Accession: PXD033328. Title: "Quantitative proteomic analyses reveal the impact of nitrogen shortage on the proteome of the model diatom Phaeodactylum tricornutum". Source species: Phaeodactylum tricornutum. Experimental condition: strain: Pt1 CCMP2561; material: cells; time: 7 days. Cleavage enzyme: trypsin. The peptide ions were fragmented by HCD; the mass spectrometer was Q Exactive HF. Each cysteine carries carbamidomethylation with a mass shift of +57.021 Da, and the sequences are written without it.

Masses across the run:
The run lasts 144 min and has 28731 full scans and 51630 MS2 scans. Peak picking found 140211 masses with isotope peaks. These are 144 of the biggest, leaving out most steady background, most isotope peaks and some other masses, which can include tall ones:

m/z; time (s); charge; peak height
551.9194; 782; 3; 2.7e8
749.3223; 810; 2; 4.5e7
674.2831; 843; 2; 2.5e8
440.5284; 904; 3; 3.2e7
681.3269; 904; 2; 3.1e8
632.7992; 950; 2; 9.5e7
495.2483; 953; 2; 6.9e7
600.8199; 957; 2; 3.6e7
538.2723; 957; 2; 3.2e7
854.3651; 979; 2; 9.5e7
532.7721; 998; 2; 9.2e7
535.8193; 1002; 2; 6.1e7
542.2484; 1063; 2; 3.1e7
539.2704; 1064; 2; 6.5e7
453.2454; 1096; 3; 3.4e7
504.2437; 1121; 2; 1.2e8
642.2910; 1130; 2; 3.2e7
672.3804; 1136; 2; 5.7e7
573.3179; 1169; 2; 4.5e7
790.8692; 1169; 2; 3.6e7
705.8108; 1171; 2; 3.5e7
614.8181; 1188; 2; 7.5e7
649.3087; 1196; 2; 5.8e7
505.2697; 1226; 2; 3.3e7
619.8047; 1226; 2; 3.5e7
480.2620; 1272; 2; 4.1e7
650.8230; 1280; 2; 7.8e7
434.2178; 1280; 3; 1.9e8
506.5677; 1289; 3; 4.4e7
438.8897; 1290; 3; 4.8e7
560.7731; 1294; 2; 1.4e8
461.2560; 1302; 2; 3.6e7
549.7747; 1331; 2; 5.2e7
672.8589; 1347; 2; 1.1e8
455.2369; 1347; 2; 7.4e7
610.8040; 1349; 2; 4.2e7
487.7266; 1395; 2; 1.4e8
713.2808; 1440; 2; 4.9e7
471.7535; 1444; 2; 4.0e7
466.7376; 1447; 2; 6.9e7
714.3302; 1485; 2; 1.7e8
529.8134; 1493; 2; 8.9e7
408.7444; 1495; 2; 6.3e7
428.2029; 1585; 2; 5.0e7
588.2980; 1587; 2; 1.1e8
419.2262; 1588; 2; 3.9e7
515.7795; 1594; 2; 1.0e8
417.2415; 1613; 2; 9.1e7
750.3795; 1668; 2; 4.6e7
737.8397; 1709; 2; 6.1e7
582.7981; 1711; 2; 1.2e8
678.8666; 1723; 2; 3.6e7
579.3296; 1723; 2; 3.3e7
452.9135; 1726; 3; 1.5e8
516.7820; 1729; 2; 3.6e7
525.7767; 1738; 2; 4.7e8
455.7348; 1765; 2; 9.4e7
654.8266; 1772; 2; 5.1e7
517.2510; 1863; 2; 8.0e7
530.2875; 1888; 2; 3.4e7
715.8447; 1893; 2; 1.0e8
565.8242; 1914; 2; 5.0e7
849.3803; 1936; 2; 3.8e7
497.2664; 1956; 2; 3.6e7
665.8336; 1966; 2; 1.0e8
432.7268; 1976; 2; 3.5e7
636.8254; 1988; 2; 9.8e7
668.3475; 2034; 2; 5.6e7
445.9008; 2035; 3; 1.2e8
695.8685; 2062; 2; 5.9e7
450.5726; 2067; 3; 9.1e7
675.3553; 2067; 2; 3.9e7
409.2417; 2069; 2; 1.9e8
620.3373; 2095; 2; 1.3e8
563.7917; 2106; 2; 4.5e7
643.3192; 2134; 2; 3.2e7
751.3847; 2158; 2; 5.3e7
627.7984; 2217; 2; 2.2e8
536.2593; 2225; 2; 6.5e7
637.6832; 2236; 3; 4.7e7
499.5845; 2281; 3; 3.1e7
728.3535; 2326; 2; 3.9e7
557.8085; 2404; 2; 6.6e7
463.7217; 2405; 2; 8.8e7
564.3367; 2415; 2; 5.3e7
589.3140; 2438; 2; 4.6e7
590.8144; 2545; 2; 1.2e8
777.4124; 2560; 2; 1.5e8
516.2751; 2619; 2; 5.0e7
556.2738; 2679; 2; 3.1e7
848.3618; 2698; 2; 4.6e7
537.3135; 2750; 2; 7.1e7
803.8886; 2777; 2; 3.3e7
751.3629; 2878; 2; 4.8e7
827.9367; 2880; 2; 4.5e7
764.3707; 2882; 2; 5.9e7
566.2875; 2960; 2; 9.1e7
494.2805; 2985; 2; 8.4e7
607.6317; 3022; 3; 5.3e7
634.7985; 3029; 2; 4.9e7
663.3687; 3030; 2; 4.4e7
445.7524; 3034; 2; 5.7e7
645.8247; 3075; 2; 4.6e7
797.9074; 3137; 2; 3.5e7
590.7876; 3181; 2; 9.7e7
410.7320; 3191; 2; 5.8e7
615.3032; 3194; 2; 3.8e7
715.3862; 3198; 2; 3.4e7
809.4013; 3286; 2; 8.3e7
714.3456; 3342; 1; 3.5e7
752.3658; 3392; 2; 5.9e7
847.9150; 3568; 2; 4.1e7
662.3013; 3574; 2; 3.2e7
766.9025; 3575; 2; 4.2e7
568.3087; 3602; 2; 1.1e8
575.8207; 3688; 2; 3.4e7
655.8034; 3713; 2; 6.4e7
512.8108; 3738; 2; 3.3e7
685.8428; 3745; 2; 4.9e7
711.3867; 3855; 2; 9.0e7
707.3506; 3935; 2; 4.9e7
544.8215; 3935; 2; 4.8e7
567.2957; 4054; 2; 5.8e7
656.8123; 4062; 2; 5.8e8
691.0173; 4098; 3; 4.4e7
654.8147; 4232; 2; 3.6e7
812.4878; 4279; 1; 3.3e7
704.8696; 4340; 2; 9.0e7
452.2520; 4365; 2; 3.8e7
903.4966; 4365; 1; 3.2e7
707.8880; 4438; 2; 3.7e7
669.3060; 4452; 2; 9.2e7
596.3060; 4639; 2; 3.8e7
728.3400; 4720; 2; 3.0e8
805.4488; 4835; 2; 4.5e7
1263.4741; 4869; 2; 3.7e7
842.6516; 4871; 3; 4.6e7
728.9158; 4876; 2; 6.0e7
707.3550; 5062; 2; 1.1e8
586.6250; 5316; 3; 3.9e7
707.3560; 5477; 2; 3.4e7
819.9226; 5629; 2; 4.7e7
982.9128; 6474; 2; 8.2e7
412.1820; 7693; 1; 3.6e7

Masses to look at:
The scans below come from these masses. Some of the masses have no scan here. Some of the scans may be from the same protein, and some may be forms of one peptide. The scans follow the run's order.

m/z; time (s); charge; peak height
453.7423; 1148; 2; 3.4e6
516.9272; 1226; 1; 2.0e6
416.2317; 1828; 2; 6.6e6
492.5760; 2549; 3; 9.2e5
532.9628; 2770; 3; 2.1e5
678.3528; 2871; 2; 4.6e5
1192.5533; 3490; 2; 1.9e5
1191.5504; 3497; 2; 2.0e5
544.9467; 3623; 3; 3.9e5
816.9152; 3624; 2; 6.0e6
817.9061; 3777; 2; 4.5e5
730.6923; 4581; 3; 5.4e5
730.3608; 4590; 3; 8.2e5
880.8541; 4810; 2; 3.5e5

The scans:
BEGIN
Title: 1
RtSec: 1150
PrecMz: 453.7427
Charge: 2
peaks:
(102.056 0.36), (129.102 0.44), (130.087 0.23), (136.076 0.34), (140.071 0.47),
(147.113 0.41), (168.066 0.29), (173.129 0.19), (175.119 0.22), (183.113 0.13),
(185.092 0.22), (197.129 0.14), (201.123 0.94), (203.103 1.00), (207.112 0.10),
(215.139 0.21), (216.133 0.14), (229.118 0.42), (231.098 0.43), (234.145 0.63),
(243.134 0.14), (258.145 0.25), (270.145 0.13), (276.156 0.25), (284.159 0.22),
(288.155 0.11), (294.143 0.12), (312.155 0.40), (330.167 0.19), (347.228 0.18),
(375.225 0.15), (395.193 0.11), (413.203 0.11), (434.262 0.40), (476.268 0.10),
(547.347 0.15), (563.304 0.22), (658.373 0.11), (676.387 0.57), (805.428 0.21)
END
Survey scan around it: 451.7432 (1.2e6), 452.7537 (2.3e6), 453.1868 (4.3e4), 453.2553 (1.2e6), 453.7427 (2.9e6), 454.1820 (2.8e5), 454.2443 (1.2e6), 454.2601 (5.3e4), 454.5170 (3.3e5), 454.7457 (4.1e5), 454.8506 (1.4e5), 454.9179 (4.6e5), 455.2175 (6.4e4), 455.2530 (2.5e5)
Peak annotations: 102.056 [E immonium], 129.102 [y1-H2O], 130.087 [y1-NH3], 147.113 [y1], 203.103 [a2], 216.133 [y2-H2O], 231.098 [b2], 234.145 [y2], 270.145 [int SIS-H2O], 288.155 [int SIS], 312.155 [int EIS-H2O], 330.167 [int EIS], 347.228 [y3], 434.262 [y4], 547.347 [y5], 658.373 [y6-H2O], 676.387 [y6], 805.428 [y7]
Candidate: TEEISISK (high, 99%)
Source protein: assimilatory sulfite reductase (ferredoxin) (PHATRDRAFT_24374, B7FRM6)

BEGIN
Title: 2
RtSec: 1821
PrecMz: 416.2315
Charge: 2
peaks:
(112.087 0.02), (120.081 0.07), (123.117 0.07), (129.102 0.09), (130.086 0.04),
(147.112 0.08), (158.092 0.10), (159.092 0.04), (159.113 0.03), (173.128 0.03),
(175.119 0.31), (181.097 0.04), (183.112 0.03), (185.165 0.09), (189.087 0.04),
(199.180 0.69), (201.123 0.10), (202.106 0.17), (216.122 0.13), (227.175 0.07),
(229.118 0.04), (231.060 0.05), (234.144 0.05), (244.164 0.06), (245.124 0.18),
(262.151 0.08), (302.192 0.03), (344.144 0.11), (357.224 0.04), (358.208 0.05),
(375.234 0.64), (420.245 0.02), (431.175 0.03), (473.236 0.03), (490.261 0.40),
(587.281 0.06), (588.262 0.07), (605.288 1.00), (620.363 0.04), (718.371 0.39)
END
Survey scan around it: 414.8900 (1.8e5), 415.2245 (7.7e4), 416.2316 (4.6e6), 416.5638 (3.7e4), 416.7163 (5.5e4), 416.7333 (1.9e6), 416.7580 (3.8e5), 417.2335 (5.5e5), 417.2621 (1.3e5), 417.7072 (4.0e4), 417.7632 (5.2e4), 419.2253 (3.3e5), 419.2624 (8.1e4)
Peak annotations: 112.087 [R-NH3 immonium], 158.092 [y1-NH3], 173.128 [int LS-CO], 175.119 [y1], 183.112 [int LS-H2O], 199.180 [a2], 201.123 [int LS], 227.175 [b2], 229.118 [int LD], 231.060 [int DD], 245.124 [y2-NH3], 262.151 [y2], 344.144 [int LDD], 357.224 [y3-H2O], 358.208 [y3-NH3], 375.234 [y3], 431.175 [int DDLS], 473.236 [y4-NH3], 490.261 [y4], 587.281 [y5-H2O], 588.262 [y5-NH3], 605.288 [y5], 718.371 [y6]
Candidate: LLDDLSR (high, 99%)
Source protein: assimilatory sulfite reductase (ferredoxin) (PHATRDRAFT_24374, B7FRM6)

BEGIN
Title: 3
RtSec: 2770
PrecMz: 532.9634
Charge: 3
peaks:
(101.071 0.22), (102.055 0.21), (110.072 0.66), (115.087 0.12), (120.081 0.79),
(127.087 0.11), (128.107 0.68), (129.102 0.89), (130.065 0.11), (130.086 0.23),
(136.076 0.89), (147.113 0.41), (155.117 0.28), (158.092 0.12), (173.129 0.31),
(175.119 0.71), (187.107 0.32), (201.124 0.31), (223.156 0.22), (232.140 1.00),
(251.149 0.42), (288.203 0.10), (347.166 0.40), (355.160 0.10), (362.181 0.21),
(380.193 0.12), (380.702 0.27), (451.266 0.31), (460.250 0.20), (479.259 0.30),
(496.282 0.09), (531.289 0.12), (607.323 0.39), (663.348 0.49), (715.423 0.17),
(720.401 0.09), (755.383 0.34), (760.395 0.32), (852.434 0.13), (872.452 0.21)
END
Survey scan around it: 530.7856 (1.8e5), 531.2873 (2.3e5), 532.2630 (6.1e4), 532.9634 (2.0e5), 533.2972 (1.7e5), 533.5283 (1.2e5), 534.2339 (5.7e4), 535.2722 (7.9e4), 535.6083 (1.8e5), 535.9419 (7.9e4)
Peak annotations: 101.071 [Q immonium], 102.055 [E immonium], 136.076 [Y immonium], 158.092 [y1-NH3], 175.119 [y1], 355.160 [int PAGE], 380.702 [y6++], 451.266 [y3], 663.348 [y5], 760.395 [y6]
Candidate: LKQPAGELPPDLYR (fairly high, 90%)
Source protein: assimilatory sulfite reductase (ferredoxin) (PHATRDRAFT_24374, B7FRM6)

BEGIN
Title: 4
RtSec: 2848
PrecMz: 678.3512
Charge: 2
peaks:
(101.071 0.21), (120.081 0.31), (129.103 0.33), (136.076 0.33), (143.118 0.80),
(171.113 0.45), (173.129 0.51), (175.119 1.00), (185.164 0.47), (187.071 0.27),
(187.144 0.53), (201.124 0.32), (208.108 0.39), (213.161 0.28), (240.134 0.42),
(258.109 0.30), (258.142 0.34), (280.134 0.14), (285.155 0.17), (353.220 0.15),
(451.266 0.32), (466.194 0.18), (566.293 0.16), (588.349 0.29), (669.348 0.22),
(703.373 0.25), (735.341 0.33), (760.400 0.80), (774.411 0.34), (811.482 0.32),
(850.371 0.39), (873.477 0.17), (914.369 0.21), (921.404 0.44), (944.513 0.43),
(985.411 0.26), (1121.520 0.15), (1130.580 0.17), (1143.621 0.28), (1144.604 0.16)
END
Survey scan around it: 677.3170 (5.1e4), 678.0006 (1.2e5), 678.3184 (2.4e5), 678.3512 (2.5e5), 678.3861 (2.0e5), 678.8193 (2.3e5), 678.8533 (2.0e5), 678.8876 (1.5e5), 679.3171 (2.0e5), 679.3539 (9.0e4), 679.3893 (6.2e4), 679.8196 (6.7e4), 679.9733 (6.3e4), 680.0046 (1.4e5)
Compared with scan 3, the neutral mass is about 241.18 Da lighter. Shared peaks include that scan's y1, y3 and y6.
Peak annotations: 101.071 [a1], 136.076 [Y immonium], 175.119 [y1], 208.108 [b2-H2O], 258.109 [int AGE], 451.266 [y3], 466.194 [b5-NH3], 566.293 [y4], 669.348 [parent-H2O++], 760.400 [y6], 873.477 [y7], 1130.580 [y10]
Candidate: QPAGELPPDLYR (high, 99%)
Source protein: assimilatory sulfite reductase (ferredoxin) (PHATRDRAFT_24374, B7FRM6)
Likely also present: VIAQGLADAATVAR (2+, m/z 678.39): 213.161 [b2], 588.349 [y6], 703.373 [y7], 774.411 [y8], 944.513 [y10]

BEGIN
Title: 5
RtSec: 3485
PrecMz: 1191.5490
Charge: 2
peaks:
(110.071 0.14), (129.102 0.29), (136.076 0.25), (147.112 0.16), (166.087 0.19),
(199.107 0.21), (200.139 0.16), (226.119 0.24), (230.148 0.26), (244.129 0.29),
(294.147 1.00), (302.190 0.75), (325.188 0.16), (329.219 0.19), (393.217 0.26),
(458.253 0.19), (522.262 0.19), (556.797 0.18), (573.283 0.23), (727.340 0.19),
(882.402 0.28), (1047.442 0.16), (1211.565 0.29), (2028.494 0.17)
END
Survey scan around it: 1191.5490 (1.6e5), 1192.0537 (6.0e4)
Peak annotations: 110.071 [H immonium], 129.102 [y1-H2O], 136.076 [Y immonium], 147.112 [y1], 226.119 [b3-H2O], 230.148 [y2-CH4SO], 244.129 [b3], 294.147 [y2], 325.188 [b4-H2O], 329.219 [y3-CH4SO], 393.217 [y3], 522.262 [y4], 573.283 [y5-CH4SO], 727.340 [b7-H2O], 882.402 [b8], 1211.565 [b11]
Candidate: AATVESWHTEVSGYNIDEVM[+15.9949]K (fairly high, 90%)
Source protein: assimilatory sulfite reductase (ferredoxin) (PHATRDRAFT_24374, B7FRM6)

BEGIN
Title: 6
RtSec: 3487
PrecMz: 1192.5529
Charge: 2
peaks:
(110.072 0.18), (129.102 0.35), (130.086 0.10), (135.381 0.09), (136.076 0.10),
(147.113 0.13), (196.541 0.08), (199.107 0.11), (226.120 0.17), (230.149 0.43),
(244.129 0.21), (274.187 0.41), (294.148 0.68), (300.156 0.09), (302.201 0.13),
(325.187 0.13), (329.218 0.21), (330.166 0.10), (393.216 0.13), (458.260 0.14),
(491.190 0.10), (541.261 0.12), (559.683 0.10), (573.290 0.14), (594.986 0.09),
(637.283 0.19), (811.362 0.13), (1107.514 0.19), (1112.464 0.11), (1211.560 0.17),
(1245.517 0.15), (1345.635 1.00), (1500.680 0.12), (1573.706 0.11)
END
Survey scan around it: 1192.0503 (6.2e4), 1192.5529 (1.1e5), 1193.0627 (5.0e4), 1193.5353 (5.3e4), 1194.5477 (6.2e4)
Peak annotations: 110.072 [H immonium], 129.102 [y1-H2O], 130.086 [y1-NH3], 136.076 [Y immonium], 147.113 [y1], 226.120 [b3-H2O], 230.149 [y2-CH4SO], 244.129 [b3], 294.148 [y2], 325.187 [b4-H2O], 329.218 [y3-CH4SO], 330.166 [int TVE], 393.216 [y3], 458.260 [y4-CH4SO], 541.261 [b6-H2O], 573.290 [y5-CH4SO], 637.283 [y5], 1211.560 [b11], 1500.680 [y13]
Candidate: AATVESWHTEVSGYNIDEVM[+15.9949]K isolated at M+2 (fairly high, 90%)
Source protein: assimilatory sulfite reductase (ferredoxin) (PHATRDRAFT_24374, B7FRM6)

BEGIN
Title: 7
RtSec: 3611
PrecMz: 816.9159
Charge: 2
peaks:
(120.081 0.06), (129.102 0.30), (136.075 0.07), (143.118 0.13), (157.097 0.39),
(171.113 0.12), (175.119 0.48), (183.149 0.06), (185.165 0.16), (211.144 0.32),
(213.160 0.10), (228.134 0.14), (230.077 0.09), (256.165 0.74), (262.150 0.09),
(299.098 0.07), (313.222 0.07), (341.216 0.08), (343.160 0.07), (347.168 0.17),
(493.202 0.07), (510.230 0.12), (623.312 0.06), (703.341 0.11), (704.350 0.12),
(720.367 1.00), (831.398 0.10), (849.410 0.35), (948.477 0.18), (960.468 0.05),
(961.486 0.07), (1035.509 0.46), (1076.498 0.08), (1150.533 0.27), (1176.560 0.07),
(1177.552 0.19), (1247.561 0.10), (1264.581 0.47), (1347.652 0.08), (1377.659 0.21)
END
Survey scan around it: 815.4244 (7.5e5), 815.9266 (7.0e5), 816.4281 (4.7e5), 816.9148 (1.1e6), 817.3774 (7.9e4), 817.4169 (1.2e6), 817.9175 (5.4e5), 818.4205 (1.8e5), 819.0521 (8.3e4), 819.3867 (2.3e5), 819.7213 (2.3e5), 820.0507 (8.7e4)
Peak annotations: 129.102 [a2], 136.075 [Y immonium], 157.097 [b2], 175.119 [y1], 183.149 [int PL-CO], 185.165 [int VL-CO], 211.144 [int PL], 213.160 [int VL], 228.134 [int LN], 230.077 [int ND], 256.165 [b3], 343.160 [int LND], 347.168 [y3], 493.202 [y4-NH3], 510.230 [y4], 623.312 [y5], 703.341 [y6-NH3], 720.367 [y6], 831.398 [y7-H2O], 849.410 [y7], 948.477 [y8], 1035.509 [y9], 1150.533 [y10], 1247.561 [y11-NH3], 1264.581 [y11], 1377.659 [y12]
Candidate: GVVLNDSVEPLYGDR (high, 99%)
Source protein: assimilatory sulfite reductase (ferredoxin) (PHATRDRAFT_24374, B7FRM6)

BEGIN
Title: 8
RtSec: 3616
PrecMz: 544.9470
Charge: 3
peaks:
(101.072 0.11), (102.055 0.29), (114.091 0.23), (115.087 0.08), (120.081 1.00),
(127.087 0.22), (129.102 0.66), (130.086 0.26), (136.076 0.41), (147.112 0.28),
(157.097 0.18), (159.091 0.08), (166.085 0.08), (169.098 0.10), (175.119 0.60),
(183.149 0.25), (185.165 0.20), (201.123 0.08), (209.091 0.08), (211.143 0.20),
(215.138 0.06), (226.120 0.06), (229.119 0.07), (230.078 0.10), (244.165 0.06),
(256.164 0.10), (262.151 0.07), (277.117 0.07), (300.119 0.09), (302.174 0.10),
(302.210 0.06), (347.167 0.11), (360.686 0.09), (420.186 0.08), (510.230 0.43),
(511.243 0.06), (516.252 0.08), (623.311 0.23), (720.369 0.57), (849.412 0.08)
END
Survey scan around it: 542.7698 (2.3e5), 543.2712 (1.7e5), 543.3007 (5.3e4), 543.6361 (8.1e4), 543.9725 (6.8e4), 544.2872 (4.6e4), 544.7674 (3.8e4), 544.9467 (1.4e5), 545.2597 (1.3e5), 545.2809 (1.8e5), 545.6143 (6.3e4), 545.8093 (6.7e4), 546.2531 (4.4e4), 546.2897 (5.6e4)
Same neutral mass as scan 7, in a different charge state and at about the same time. Recurring here: scan 7's b2, b3, y1, y3, y4, y5, y6 and y7.
Peak annotations: 102.055 [E immonium], 129.102 [a2], 136.076 [Y immonium], 157.097 [b2], 175.119 [y1], 183.149 [int PL-CO], 201.123 [int VE-CO], 211.143 [int PL], 229.119 [int VE], 230.078 [int ND], 256.164 [b3], 347.167 [y3], 360.686 [y6++], 510.230 [y4], 623.311 [y5], 720.369 [y6], 849.412 [y7]
Candidate: GVVLNDSVEPLYGDR (high, 99%)
Source protein: assimilatory sulfite reductase (ferredoxin) (PHATRDRAFT_24374, B7FRM6)

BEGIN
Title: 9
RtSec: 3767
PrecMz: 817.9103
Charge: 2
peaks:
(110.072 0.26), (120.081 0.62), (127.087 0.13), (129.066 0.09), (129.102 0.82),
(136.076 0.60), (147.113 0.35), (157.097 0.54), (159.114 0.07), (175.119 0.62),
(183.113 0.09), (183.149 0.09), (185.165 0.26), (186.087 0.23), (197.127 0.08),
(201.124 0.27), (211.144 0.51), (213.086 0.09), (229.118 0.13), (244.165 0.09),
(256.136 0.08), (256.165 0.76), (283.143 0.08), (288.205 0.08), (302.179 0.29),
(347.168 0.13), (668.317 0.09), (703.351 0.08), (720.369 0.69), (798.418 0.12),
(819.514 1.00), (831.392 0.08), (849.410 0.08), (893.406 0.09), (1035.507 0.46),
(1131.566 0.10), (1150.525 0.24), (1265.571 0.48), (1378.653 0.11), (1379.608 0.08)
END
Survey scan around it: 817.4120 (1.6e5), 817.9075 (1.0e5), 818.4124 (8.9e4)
Peak annotations: 129.102 [a2], 136.076 [Y immonium], 157.097 [b2], 175.119 [y1], 183.149 [int PL-CO], 201.124 [int LN[+0.9840]-CO], 211.144 [int PL], 229.118 [int LN[+0.9840]], 256.165 [b3], 347.168 [y3], 668.317 [b7-H2O], 703.351 [y6-NH3], 720.369 [y6], 831.392 [y7-H2O], 849.410 [y7], 1035.507 [y9], 1150.525 [y10], 1265.571 [y11], 1378.653 [y12]
Candidate: GVVLN[+0.9840]DSVEPLYGDR isolated at M+1 (fairly high, 90%)
Source protein: assimilatory sulfite reductase (ferredoxin) (PHATRDRAFT_24374, B7FRM6)

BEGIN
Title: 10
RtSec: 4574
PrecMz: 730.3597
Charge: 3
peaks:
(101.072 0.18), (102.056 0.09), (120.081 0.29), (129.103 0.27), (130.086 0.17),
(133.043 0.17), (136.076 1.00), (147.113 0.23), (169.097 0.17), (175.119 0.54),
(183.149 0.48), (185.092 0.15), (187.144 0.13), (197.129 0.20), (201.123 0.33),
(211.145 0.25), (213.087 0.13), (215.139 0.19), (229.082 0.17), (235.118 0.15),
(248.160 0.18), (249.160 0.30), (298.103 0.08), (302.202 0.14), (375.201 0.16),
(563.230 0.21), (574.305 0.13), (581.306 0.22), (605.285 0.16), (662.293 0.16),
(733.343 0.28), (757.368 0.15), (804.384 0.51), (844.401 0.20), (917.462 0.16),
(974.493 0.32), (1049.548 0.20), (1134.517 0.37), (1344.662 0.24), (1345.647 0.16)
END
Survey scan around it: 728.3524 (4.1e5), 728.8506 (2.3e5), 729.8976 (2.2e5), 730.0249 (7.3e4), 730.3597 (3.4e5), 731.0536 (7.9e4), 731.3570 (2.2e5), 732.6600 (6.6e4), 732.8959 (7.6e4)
Peak annotations: 101.072 [Q immonium], 102.056 [E immonium], 133.043 [C(cam) immonium], 175.119 [y1], 375.201 [y3], 563.230 [b5], 605.285 [y5], 733.343 [y6], 804.384 [y7], 844.401 [b8], 917.462 [y8], 974.493 [y9], 1134.517 [y10], 1344.662 [y12]
Candidate: LAM[+15.9949]ACPALPLCGLAQTEAER isolated at M+1 (high, 99%)
Source protein: assimilatory sulfite reductase (ferredoxin) (PHATRDRAFT_24374, B7FRM6)

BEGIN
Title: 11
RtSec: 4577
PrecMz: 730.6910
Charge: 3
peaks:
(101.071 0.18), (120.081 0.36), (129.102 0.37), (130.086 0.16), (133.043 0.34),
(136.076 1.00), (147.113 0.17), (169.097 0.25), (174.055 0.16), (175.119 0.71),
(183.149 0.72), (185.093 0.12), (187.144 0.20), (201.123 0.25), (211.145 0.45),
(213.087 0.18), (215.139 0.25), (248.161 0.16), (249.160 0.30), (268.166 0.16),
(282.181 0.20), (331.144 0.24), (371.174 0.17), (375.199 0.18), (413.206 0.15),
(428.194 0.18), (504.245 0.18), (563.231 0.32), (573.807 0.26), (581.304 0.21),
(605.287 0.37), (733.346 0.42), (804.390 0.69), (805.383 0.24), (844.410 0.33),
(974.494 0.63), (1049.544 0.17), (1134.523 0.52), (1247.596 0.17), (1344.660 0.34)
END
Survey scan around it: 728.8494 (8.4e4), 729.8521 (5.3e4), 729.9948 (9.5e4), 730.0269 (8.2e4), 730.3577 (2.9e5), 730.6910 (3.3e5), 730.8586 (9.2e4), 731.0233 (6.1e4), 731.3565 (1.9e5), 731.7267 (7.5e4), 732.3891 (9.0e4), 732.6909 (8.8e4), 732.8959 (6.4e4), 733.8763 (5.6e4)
Peak annotations: 101.071 [Q immonium], 133.043 [C(cam) immonium], 175.119 [y1], 268.166 [b3-CH4SO], 282.181 [int PAL], 331.144 [int LCG], 371.174 [int PLC], 375.199 [y3], 428.194 [int PLCG], 504.245 [y4], 563.231 [b5], 605.287 [y5], 733.346 [y6], 804.390 [y7], 844.410 [b8], 974.494 [y9], 1134.523 [y10], 1247.596 [y11], 1344.660 [y12]
Candidate: LAM[+15.9949]ACPALPLCGLAQTEAER isolated at M+2 (high, 99%)
Source protein: assimilatory sulfite reductase (ferredoxin) (PHATRDRAFT_24374, B7FRM6)

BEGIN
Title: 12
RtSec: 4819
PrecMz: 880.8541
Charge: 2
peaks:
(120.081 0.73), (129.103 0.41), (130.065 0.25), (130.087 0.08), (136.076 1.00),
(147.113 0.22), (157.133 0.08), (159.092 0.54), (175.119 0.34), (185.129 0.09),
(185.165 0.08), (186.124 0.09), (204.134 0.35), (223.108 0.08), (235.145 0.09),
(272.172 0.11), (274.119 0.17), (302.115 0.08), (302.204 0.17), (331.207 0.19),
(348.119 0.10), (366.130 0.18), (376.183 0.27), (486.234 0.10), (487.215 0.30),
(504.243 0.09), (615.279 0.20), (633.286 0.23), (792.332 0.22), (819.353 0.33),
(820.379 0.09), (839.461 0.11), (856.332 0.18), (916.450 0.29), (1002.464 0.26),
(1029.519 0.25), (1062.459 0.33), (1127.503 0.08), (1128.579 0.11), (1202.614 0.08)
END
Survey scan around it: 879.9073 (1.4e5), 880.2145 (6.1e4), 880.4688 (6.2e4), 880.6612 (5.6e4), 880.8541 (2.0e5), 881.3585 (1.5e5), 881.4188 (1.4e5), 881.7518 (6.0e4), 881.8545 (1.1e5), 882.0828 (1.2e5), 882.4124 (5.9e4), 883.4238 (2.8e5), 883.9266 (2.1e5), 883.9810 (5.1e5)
Peak annotations: 129.103 [y1-H2O], 130.087 [y1-NH3], 136.076 [Y immonium], 147.113 [y1], 159.092 [W immonium], 186.124 [y2-H2O], 204.134 [y2], 223.108 [a2], 274.119 [int DW-CO], 302.115 [int DW], 348.119 [b3-H2O], 366.130 [b3], 376.183 [y4], 486.234 [y5-H2O], 487.215 [y5-NH3], 504.243 [y5], 615.279 [y6-H2O], 633.286 [y6], 819.353 [y7], 1062.459 [y9]
Candidate: YSDWM[+15.9949]GWWEQGDGK (high, 99%)
Source protein: assimilatory sulfite reductase (ferredoxin) (PHATRDRAFT_24374, B7FRM6)

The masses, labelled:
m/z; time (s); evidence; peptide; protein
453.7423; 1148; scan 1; TEEISISK; assimilatory sulfite reductase (ferredoxin) (B7FRM6)
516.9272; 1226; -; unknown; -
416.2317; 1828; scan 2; LLDDLSR; assimilatory sulfite reductase (ferredoxin) (B7FRM6)
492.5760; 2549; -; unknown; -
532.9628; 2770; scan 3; LKQPAGELPPDLYR; assimilatory sulfite reductase (ferredoxin) (B7FRM6)
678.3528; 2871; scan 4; QPAGELPPDLYR; assimilatory sulfite reductase (ferredoxin) (B7FRM6)
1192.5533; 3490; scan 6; AATVESWHTEVSGYNIDEVM[+15.9949]K isolated at M+2; assimilatory sulfite reductase (ferredoxin) (B7FRM6)
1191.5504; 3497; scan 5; AATVESWHTEVSGYNIDEVM[+15.9949]K; assimilatory sulfite reductase (ferredoxin) (B7FRM6)
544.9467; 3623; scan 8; GVVLNDSVEPLYGDR; assimilatory sulfite reductase (ferredoxin) (B7FRM6)
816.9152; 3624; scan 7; GVVLNDSVEPLYGDR; assimilatory sulfite reductase (ferredoxin) (B7FRM6)
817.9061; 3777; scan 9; GVVLN[+0.9840]DSVEPLYGDR isolated at M+1; assimilatory sulfite reductase (ferredoxin) (B7FRM6)
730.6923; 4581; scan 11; LAM[+15.9949]ACPALPLCGLAQTEAER isolated at M+2; assimilatory sulfite reductase (ferredoxin) (B7FRM6)
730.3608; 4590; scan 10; LAM[+15.9949]ACPALPLCGLAQTEAER isolated at M+1; assimilatory sulfite reductase (ferredoxin) (B7FRM6)
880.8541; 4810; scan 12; YSDWM[+15.9949]GWWEQGDGK; assimilatory sulfite reductase (ferredoxin) (B7FRM6)

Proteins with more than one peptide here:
- Scans 1, 2, 3, 4, 5, 6, 7, 8, 9, 10, 11 and 12: 8 peptides of assimilatory sulfite reductase (ferredoxin) (PHATRDRAFT_24374, B7FRM6). These scans cover residues 74-81, 112-132, 225-245, 251-265, 398-411 and 488-507 of its 633 residues.